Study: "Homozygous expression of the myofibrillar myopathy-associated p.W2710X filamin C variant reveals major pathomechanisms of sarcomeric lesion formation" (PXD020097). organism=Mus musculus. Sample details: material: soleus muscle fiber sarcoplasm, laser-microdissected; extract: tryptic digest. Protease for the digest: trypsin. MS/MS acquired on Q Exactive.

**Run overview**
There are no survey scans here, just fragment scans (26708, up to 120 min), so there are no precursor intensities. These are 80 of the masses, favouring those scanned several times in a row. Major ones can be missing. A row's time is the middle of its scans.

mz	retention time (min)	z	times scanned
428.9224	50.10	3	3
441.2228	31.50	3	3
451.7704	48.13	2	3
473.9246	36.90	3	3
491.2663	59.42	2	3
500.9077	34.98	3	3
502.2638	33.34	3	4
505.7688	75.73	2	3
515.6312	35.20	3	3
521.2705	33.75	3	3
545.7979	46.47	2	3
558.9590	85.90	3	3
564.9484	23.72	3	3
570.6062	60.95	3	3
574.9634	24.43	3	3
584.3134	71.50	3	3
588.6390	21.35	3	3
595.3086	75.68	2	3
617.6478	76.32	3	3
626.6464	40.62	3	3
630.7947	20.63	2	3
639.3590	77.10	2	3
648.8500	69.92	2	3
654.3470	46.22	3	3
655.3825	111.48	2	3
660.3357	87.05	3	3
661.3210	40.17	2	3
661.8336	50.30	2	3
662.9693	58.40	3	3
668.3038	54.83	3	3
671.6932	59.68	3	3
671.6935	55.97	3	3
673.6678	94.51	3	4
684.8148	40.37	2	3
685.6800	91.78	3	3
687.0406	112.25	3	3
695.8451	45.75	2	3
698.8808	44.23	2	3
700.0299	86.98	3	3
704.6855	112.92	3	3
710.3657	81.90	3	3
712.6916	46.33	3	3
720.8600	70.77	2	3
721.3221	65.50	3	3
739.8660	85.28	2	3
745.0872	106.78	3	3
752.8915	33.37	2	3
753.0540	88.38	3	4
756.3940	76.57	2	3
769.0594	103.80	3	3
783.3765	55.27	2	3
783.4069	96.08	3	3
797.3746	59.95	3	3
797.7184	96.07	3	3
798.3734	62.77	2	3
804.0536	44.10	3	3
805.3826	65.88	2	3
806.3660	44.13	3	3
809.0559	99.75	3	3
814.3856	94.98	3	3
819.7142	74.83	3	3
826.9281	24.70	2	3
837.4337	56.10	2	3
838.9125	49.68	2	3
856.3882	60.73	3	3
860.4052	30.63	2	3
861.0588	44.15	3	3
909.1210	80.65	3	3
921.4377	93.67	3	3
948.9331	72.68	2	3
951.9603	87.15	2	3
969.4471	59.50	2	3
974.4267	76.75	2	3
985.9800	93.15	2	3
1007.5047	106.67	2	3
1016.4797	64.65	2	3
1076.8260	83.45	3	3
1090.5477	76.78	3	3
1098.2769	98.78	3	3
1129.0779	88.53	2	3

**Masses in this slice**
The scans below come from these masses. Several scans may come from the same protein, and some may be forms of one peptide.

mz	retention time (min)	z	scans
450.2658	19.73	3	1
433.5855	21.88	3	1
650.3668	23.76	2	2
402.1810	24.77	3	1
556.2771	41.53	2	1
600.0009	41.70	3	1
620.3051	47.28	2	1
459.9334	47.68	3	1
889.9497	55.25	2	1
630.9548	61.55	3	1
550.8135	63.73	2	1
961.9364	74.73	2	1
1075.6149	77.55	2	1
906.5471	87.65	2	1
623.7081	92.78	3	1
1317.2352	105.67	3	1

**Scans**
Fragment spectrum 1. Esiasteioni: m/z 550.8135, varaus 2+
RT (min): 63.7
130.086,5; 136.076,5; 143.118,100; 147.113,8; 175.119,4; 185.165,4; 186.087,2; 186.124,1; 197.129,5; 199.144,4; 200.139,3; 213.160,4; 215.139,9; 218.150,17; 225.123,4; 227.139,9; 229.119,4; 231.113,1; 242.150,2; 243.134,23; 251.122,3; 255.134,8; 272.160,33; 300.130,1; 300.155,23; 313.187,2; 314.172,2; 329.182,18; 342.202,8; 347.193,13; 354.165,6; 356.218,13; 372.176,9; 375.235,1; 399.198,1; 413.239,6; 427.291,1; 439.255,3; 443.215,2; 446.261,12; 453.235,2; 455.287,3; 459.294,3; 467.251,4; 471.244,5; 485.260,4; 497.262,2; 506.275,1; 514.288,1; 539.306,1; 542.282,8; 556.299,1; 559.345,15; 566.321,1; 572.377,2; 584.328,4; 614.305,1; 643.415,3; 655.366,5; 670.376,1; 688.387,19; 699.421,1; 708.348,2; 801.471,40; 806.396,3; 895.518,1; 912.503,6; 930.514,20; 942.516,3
Sequence: [Carbamidomethyl]-IELELVEAK
Assignment confidence: 0.85
Could also be: other, probability 0.15
From: Titin (Ttn, A2ASS6)
Interpreted peaks:
- y1-NH3, 130.086
- a1, 143.118
- y1, 147.113
- int. LV-CO, 185.165
- y2-H2O, 200.139
- int. LV, 213.160
- int. EL-CO, 215.139
- y2, 218.150
- int. EL-H2O, 225.123
- int. VE, 229.119
- int. EL, 243.134
- a2, 272.160
- b2, 300.155
- y3-H2O, 329.182
- int. ELV, 342.202
- y3, 347.193
- int. ELE-H2O, 354.165
- int. LEL, 356.218
- int. ELE, 372.176
- b3, 413.239
- y4, 446.261
- int. LELV, 455.287
- int. ELVE, 471.244
- int. ELEL, 485.260
- a4, 514.288
- b4, 542.282
- y5, 559.345
- b5, 655.366
- y6-H2O, 670.376
- y6, 688.387
- y7, 801.471
- y8-H2O, 912.503
- y8, 930.514

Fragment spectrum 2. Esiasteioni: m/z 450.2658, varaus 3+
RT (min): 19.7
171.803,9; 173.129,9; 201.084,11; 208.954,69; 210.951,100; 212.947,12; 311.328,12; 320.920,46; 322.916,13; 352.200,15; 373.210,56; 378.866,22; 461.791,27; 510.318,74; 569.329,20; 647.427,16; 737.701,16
Sequence: VTEPPKKPVPEK
Assignment confidence: 0.90
Could also be: none found
From: Titin (Ttn, A2ASS6)
Interpreted peaks:
- a2, 173.129
- y3, 373.210
- y8 2+, 461.791
- y9 2+, 510.318
- y5, 569.329
- int. PPKKPV, 647.427

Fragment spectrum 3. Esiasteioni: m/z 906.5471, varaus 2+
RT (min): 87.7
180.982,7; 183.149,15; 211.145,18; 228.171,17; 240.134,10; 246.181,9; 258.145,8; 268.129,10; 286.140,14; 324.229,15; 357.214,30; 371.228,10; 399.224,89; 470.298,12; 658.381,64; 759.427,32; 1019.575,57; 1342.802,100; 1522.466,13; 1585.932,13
Sequence: VKELPLIFITPLSDVK
Assignment confidence: 0.90
Could also be: none found
From: Titin (Ttn, A2ASS6)
Interpreted peaks:
- b2-NH3, 211.145
- b2, 228.171
- int. KE-H2O, 240.134
- y2, 246.181
- int. KE, 258.145
- int. LPL, 324.229
- b3, 357.214
- int. KEL, 371.228
- int. TPLS, 399.224
- b4, 470.298
- y6, 658.381
- y7, 759.427
- y9, 1019.575
- y12, 1342.802

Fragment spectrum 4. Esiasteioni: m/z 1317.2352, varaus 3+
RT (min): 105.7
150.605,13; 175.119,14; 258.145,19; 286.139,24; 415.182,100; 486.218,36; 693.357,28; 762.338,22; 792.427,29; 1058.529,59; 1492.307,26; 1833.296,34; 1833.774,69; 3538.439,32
Sequence: [Carbamidomethyl]-VEEAFEEEEFHEVQEYFEEEEFHEVEEFIR
Assignment confidence: 0.40
Could also be: other, probability 0.60
From: Titin (Ttn, A2ASS6), if the peptide is right
Interpreted peaks:
- y1, 175.119
- a2, 258.145
- b2, 286.139
- b3, 415.182
- b4, 486.218
- y5, 693.357
- b6, 762.338
- y6, 792.427
- y8, 1058.529

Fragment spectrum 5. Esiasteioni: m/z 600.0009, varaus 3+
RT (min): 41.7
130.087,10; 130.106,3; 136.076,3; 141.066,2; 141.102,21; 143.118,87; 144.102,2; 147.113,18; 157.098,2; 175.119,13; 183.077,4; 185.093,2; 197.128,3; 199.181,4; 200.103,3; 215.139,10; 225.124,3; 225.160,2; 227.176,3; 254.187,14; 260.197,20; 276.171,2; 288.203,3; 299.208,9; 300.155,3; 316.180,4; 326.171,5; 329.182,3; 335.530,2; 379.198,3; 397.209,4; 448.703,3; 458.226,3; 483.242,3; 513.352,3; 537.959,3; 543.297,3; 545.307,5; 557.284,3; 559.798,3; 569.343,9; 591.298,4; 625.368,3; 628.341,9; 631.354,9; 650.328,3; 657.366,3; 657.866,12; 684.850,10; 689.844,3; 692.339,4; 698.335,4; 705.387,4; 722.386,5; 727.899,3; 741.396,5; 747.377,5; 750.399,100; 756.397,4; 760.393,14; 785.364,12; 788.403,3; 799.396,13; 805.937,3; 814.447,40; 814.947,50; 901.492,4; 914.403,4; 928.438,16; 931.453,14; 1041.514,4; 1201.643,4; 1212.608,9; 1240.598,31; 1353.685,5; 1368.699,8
Sequence: [Carbamidomethyl]-LKGELLRPSPTC[Carbamidomethyl]EIK
Assignment confidence: 0.80
Could also be: other, probability 0.20
From: Titin (Ttn, A2ASS6), if the peptide is right
Interpreted peaks:
- y1-NH3, 130.087
- b2-H2O 2+, 141.102
- a1, 143.118
- y1, 147.113
- int. PS-CO, 157.098
- int. PS, 185.093
- int. LL-CO, 199.181
- int. LL, 227.176
- y2, 260.197
- b2, 299.208
- int. GEL, 300.155
- y14 3+, 543.297
- b11 2+, 625.368
- y11 2+, 657.366
- b12 2+, 705.387
- y13-H2O 2+, 741.396
- y6, 747.377
- y13 2+, 750.399
- y14-NH3 2+, 805.937
- y14 2+, 814.447
- y14 2+ isotope, 814.947
- y8, 931.453

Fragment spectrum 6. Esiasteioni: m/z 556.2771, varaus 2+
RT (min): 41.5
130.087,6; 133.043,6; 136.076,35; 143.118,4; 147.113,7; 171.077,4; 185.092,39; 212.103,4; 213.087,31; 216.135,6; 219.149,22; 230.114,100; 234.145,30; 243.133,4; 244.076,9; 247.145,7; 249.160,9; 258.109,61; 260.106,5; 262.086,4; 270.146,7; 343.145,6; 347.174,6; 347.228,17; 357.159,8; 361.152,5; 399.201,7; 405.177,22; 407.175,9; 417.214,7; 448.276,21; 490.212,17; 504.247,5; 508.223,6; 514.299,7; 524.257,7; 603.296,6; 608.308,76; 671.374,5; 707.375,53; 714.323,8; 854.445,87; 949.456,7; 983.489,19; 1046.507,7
Sequence: [Carbamidomethyl]-AEFVC[Carbamidomethyl]TISK
Assignment confidence: 0.85
Could also be: other, probability 0.15
From: Titin (Ttn, A2ASS6)
Interpreted peaks:
- y1-NH3, 130.087
- imm. C(cam), 133.043
- y1, 147.113
- y2-H2O, 216.135
- int. FV-CO, 219.149
- a2, 230.114
- y2, 234.145
- int. C[Carbamidomethyl]T-H2O, 244.076
- int. FV, 247.145
- b2, 258.109
- int. VC[Carbamidomethyl], 260.106
- int. C[Carbamidomethyl]T, 262.086
- int. VC[Carbamidomethyl]T-H2O, 343.145
- y3, 347.228
- int. VC[Carbamidomethyl]T, 361.152
- b3, 405.177
- int. FVC[Carbamidomethyl], 407.175
- y4, 448.276
- b4, 504.247
- int. FVC[Carbamidomethyl]T, 508.223
- y5, 608.308
- y6, 707.375
- y7, 854.445
- y8, 983.489

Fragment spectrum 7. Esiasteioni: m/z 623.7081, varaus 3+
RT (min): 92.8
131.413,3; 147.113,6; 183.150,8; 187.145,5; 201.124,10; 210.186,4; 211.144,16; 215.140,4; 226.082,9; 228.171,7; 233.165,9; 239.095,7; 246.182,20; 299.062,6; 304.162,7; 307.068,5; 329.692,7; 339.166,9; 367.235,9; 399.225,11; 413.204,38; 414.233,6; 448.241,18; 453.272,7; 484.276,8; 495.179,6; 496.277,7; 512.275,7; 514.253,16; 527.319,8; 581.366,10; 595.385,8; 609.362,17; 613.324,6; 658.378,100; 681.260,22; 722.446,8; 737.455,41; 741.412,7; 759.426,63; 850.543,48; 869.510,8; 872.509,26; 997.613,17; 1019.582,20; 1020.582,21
Sequence: VKE[Carbamidomethyl]LPLIFITPLSDVK
Assignment confidence: 0.45
Could also be: [Carbamidomethyl]-VKELPLIFITPLSDVK, probability 0.25; other, probability 0.30
From: Titin (Ttn, A2ASS6), if the peptide is right
Interpreted peaks (best match):
- y1, 147.113
- int. IT-CO, 187.145
- int. LS, 201.124
- b2-NH3, 211.144
- int. IT, 215.140
- b2, 228.171
- y2, 246.182
- y6 2+, 329.692
- int. TPLS, 399.225
- int. PLSD, 413.204
- b3, 414.233
- y4, 448.241
- int. PLSDV, 512.275
- b4, 527.319
- y6, 658.378
- b6, 737.455
- y7-H2O, 741.412
- y7, 759.426
- b7, 850.543
- y8, 872.509
- b8, 997.613
- y9, 1019.582
- y9 isotope, 1020.582

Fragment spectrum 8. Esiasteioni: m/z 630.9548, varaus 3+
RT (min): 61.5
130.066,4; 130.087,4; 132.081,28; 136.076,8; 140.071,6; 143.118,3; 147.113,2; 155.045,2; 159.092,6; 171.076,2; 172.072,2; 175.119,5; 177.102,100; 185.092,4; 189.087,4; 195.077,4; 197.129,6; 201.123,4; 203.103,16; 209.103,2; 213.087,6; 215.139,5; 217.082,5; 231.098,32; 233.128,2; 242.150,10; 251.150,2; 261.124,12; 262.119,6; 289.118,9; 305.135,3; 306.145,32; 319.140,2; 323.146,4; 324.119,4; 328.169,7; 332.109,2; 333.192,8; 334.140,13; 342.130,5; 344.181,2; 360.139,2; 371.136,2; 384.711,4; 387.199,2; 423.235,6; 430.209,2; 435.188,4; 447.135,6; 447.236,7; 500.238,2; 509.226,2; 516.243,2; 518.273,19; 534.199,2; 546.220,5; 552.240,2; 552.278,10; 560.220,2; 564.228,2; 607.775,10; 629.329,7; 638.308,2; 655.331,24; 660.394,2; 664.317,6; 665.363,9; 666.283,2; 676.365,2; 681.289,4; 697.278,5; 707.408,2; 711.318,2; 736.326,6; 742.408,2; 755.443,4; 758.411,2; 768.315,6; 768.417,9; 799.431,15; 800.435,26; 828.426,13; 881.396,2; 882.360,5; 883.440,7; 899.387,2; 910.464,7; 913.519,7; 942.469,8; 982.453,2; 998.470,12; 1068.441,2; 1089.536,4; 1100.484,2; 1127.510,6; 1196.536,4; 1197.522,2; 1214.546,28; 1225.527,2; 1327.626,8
Sequence: [Carbamidomethyl]-FETEISEDDIHANWK
Assignment confidence: 0.65
Could also be: FE[Carbamidomethyl]TEISEDDIHANWK, probability 0.05; other, probability 0.30
From: Titin (Ttn, A2ASS6), if the peptide is right
Interpreted peaks (best match):
- y1-NH3, 130.087
- y1, 147.113
- imm. W, 159.092
- a1, 177.102
- int. SE-CO, 189.087
- int. IS, 201.123
- int. ET-CO, 203.103
- int. HA, 209.103
- int. ET-H2O, 213.087
- int. SE, 217.082
- int. ET, 231.098
- int. IH, 251.150
- a2, 306.145
- int. HAN, 323.146
- y5 2+, 328.169
- int. SED, 332.109
- y2, 333.192
- b2, 334.140
- int. ETE-H2O, 342.130
- int. TEI, 344.181
- int. ETE, 360.139
- y6 2+, 384.711
- y3-NH3, 430.209
- b3, 435.188
- int. SEDD, 447.135
- y3, 447.236
- int. HANW, 509.226
- y4, 518.273
- b4-H2O, 546.220
- b4, 564.228
- y10 2+, 607.775
- y5-NH3, 638.308
- y5, 655.331
- y11 2+, 664.317
- y6, 768.417
- y7, 883.440
- y8, 998.470
- y9, 1127.510
- y10-H2O, 1196.536
- y10-NH3, 1197.522
- y10, 1214.546
- y11, 1327.626

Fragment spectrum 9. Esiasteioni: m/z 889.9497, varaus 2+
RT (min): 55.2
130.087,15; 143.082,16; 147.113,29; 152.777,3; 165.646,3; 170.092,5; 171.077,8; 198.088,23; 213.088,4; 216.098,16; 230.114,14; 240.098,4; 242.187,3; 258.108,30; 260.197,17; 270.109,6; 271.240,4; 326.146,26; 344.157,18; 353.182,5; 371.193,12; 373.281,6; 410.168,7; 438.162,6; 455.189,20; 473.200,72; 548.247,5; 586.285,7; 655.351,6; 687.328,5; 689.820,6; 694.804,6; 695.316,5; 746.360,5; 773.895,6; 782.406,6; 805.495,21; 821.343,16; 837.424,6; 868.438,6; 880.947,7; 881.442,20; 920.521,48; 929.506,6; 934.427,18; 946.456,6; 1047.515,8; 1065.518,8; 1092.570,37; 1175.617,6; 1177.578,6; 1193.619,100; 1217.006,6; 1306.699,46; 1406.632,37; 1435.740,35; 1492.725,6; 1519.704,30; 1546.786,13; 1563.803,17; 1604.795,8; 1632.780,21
Sequence: [Carbamidomethyl]-GTQEITGDDRFELIK
Assignment confidence: 0.70
Could also be: other, probability 0.30
From: Titin (Ttn, A2ASS6), if the peptide is right
Interpreted peaks:
- y1-NH3, 130.087
- y1, 147.113
- b2-H2O, 198.088
- b2, 216.098
- int. TQ, 230.114
- int. QE-H2O, 240.098
- y2-H2O, 242.187
- int. QE, 258.108
- y2, 260.197
- b3-H2O, 326.146
- b3, 344.157
- int. QEI-H2O, 353.182
- int. QEI, 371.193
- y3, 373.281
- b4-H2O, 455.189
- b4, 473.200
- int. DRFE, 548.247
- b5, 586.285
- b6, 687.328
- b12-H2O 2+, 694.804
- y13-NH3 2+, 773.895
- y13 2+, 782.406
- y6, 805.495
- parent-H2O 2+, 880.947
- parent-NH3 2+, 881.442
- y7, 920.521
- y9, 1092.570
- y10-H2O, 1175.617
- y10, 1193.619
- y11, 1306.699
- b12, 1406.632
- y12, 1435.740
- b13, 1519.704
- y13-NH3, 1546.786
- y13, 1563.803
- a14, 1604.795
- b14, 1632.780

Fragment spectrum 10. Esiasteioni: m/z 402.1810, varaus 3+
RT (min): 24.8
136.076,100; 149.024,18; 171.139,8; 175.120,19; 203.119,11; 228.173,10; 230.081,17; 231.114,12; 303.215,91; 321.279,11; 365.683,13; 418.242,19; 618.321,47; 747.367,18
Sequence: YM[Oxidation]FEAEDKR
Assignment confidence: 0.99
Could also be: none found
From: Titin (Ttn, A2ASS6)
Interpreted peaks:
- imm. Y, 136.076
- y1, 175.120
- y2, 303.215
- y3, 418.242
- y5, 618.321
- y6, 747.367

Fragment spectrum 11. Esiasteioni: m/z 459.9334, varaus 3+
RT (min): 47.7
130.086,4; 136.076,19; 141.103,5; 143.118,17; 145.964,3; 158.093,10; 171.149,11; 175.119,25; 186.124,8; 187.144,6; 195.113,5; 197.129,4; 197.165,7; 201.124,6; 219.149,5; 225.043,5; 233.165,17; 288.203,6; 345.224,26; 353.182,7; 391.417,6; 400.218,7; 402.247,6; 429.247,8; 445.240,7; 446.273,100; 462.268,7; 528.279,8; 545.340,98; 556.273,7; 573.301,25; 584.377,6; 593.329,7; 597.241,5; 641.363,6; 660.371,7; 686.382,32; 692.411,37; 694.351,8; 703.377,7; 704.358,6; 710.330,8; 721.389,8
Sequence: [Carbamidomethyl]-KTSAQLFVTGIR
Assignment confidence: 0.80
Could also be: K[Carbamidomethyl]TSAQLFVTGIR, probability 0.05
From: Titin (Ttn, A2ASS6)
Interpreted peaks (best match):
- y1-NH3, 158.093
- y1, 175.119
- b1, 186.124
- int. VT, 201.124
- y2, 288.203
- y3, 345.224
- int. SAQL, 400.218
- y4-NH3, 429.247
- b4, 445.240
- y4, 446.273
- y5, 545.340
- b5-NH3, 556.273
- b5, 573.301
- b11-H2O 2+, 593.329
- b6, 686.382
- y6, 692.411

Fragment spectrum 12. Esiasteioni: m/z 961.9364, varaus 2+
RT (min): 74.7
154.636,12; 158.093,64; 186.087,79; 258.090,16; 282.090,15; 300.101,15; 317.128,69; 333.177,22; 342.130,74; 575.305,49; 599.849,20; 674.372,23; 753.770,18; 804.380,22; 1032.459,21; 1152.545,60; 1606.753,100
Sequence: NAMPEDIDEYAVEIEGK
Assignment confidence: 0.90
Could also be: none found
From: Titin (Ttn, A2ASS6)
Interpreted peaks:
- a2, 158.093
- b2, 186.087
- b3-NH3, 300.101
- b3, 317.128
- y3, 333.177
- int. PED, 342.130
- y5, 575.305
- y6, 674.372
- y10, 1152.545
- y14, 1606.753

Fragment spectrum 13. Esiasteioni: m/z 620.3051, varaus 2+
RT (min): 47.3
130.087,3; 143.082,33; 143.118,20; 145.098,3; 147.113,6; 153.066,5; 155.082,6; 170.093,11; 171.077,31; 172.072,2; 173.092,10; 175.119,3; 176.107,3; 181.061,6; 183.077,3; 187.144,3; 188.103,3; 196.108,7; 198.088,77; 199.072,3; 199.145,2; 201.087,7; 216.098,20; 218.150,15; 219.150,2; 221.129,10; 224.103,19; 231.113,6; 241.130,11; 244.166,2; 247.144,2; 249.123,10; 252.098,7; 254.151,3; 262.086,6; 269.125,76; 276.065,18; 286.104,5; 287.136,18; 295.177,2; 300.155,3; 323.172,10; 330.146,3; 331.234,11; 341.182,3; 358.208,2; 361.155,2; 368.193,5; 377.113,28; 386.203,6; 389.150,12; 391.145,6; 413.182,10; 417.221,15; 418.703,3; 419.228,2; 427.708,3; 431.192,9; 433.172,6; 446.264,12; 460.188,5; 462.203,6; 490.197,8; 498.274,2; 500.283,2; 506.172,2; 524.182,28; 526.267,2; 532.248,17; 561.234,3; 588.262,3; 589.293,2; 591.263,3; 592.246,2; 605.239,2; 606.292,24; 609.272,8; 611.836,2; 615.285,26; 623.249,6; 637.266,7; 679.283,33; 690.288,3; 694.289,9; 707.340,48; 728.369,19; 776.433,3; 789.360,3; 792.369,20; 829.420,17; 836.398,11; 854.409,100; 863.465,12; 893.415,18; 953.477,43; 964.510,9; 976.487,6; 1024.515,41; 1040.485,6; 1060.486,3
Sequence: [Carbamidomethyl]-GTAVFTC[Carbamidomethyl]DIAK
Assignment confidence: 0.65
Could also be: other, probability 0.35
From: Titin (Ttn, A2ASS6), if the peptide is right
Interpreted peaks:
- y1-NH3, 130.087
- int. TA-CO, 145.098
- y1, 147.113
- int. TA-H2O, 155.082
- int. TA, 173.092
- a2, 188.103
- b2-H2O, 198.088
- b2, 216.098
- y2, 218.150
- int. VF-CO, 219.150
- int. FT-CO, 221.129
- int. FT-H2O, 231.113
- int. VF, 247.144
- int. FT, 249.123
- int. TC[Carbamidomethyl], 262.086
- b3-H2O, 269.125
- int. C[Carbamidomethyl]D, 276.065
- b3, 287.136
- int. DIA, 300.155
- y3, 331.234
- a4, 358.208
- b4-H2O, 368.193
- int. TC[Carbamidomethyl]D, 377.113
- b4, 386.203
- int. C[Carbamidomethyl]DI, 389.150
- y7-H2O 2+, 418.703
- int. TAVF, 419.228
- y7 2+, 427.708
- y4, 446.264
- int. C[Carbamidomethyl]DIA, 460.188
- int. TC[Carbamidomethyl]DI, 490.197
- int. FTC[Carbamidomethyl]D, 524.182
- y5, 606.292
- y6, 707.340
- y7-H2O, 836.398
- y7, 854.409
- y8, 953.477
- y9, 1024.515

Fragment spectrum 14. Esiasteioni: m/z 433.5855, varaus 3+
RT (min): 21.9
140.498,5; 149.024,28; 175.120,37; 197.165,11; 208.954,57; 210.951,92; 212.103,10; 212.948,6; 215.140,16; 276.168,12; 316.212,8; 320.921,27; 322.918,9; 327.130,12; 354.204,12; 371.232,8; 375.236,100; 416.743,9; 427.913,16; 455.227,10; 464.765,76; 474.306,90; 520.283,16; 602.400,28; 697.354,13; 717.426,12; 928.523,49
Sequence: KLEPNDKVVTR
Assignment confidence: 0.99
Could also be: none found
From: Titin (Ttn, A2ASS6)
Interpreted peaks:
- y1, 175.120
- int. PN, 212.103
- y2, 276.168
- int. PND, 327.130
- b3-NH3, 354.204
- b3, 371.232
- y3, 375.236
- parent-NH3 3+, 427.913
- int. PNDK, 455.227
- y8 2+, 464.765
- y4, 474.306
- y9-H2O 2+, 520.283
- y5, 602.400
- b6, 697.354
- y6, 717.426
- y8, 928.523

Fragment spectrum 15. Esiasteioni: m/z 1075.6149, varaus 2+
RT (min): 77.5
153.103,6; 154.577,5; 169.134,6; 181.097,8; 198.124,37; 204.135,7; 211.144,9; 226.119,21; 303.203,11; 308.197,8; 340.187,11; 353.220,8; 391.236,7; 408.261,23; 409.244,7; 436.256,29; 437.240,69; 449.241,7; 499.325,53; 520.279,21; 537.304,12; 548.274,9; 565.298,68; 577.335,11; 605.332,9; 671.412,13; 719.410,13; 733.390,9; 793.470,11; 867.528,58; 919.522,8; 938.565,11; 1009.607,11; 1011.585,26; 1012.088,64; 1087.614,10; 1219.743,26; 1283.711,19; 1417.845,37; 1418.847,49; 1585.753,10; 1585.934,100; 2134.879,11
Sequence: [Carbamidomethyl]-APPIEPAPTPIAAPVTAPVVGK
Assignment confidence: 0.85
Could also be: other, probability 0.15
From: Titin (Ttn, A2ASS6)
Interpreted peaks:
- a2, 198.124
- y2, 204.135
- int. PI, 211.144
- b2, 226.119
- y3, 303.203
- int. PPI, 308.197
- int. PIE, 340.187
- int. PIAA, 353.220
- a4, 408.261
- int. PTPI, 409.244
- b4, 436.256
- int. PPIE, 437.240
- y5, 499.325
- a5, 537.304
- b5, 565.298
- int. PAPTPI, 577.335
- int. PPIEPA, 605.332
- y7, 671.412
- b7, 733.390
- y17 2+, 793.470
- y9, 867.528
- y10, 938.565
- y11, 1009.607
- y21 2+, 1011.585
- y13, 1219.743
- b13, 1283.711
- y15, 1417.845
- y15 isotope, 1418.847
- y17, 1585.934

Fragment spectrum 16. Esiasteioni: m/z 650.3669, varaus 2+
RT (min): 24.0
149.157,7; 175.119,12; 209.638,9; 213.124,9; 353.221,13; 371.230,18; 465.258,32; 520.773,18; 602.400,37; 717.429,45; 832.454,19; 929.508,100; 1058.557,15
Relative to scan 14, this peptide measures about 0.98 Da heavier. Recurring here: that scan's b3, y1, y5 and y6. Moved by the same mass, divided by the ion's charge: that scan's y8 to 929.508, y8 2+ to 465.258.
Sequence: KLEPN[Deamidated]DKVVTR
Assignment confidence: 0.98
Could also be: none found
From: Titin (Ttn, A2ASS6)
Interpreted peaks:
- y1, 175.119
- b3-H2O, 353.221
- b3, 371.230
- y8 2+, 465.258
- y9-H2O 2+, 520.773
- y5, 602.400
- y6, 717.429
- y7, 832.454
- y8, 929.508
- y9, 1058.557

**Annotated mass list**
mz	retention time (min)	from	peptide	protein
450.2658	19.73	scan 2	VTEPPKKPVPEK	Ttn
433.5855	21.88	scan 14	KLEPNDKVVTR	Ttn
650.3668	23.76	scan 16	KLEPN[Deamidated]DKVVTR	Ttn
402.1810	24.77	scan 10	YM[Oxidation]FEAEDKR	Ttn
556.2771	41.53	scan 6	[Carbamidomethyl]-AEFVC[Carbamidomethyl]TISK	Ttn
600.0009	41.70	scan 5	[Carbamidomethyl]-LKGELLRPSPTC[Carbamidomethyl]EIK (uncertain)	Ttn, if the peptide is right
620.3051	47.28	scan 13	[Carbamidomethyl]-GTAVFTC[Carbamidomethyl]DIAK (uncertain)	Ttn, if the peptide is right
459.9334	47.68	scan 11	[Carbamidomethyl]-KTSAQLFVTGIR (site uncertain)	Ttn
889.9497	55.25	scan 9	[Carbamidomethyl]-GTQEITGDDRFELIK (uncertain)	Ttn, if the peptide is right
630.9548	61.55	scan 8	[Carbamidomethyl]-FETEISEDDIHANWK (uncertain)	Ttn, if the peptide is right
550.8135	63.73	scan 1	[Carbamidomethyl]-IELELVEAK	Ttn
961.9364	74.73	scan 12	NAMPEDIDEYAVEIEGK	Ttn
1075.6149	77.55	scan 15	[Carbamidomethyl]-APPIEPAPTPIAAPVTAPVVGK	Ttn
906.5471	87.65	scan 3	VKELPLIFITPLSDVK	Ttn
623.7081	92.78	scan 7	VKE[Carbamidomethyl]LPLIFITPLSDVK (only a guess)	Ttn, if the peptide is right
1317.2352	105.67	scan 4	[Carbamidomethyl]-VEEAFEEEEFHEVQEYFEEEEFHEVEEFIR (only a guess)	Ttn, if the peptide is right

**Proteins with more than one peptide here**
- Scans 1, 2, 3, 6, 10, 11, 12, 14, 15 and 16: 9 peptides of Titin (Ttn, A2ASS6). These scans cover residues 11299-11307, 12356-12367, 12824-12845, 13157-13173, 13351-13362, 13624-13639, 13698-13706, 14023-14033 and 14358-14366 of its 35213 residues. Scans 4, 5, 7, 8, 9 and 13 may belong here too.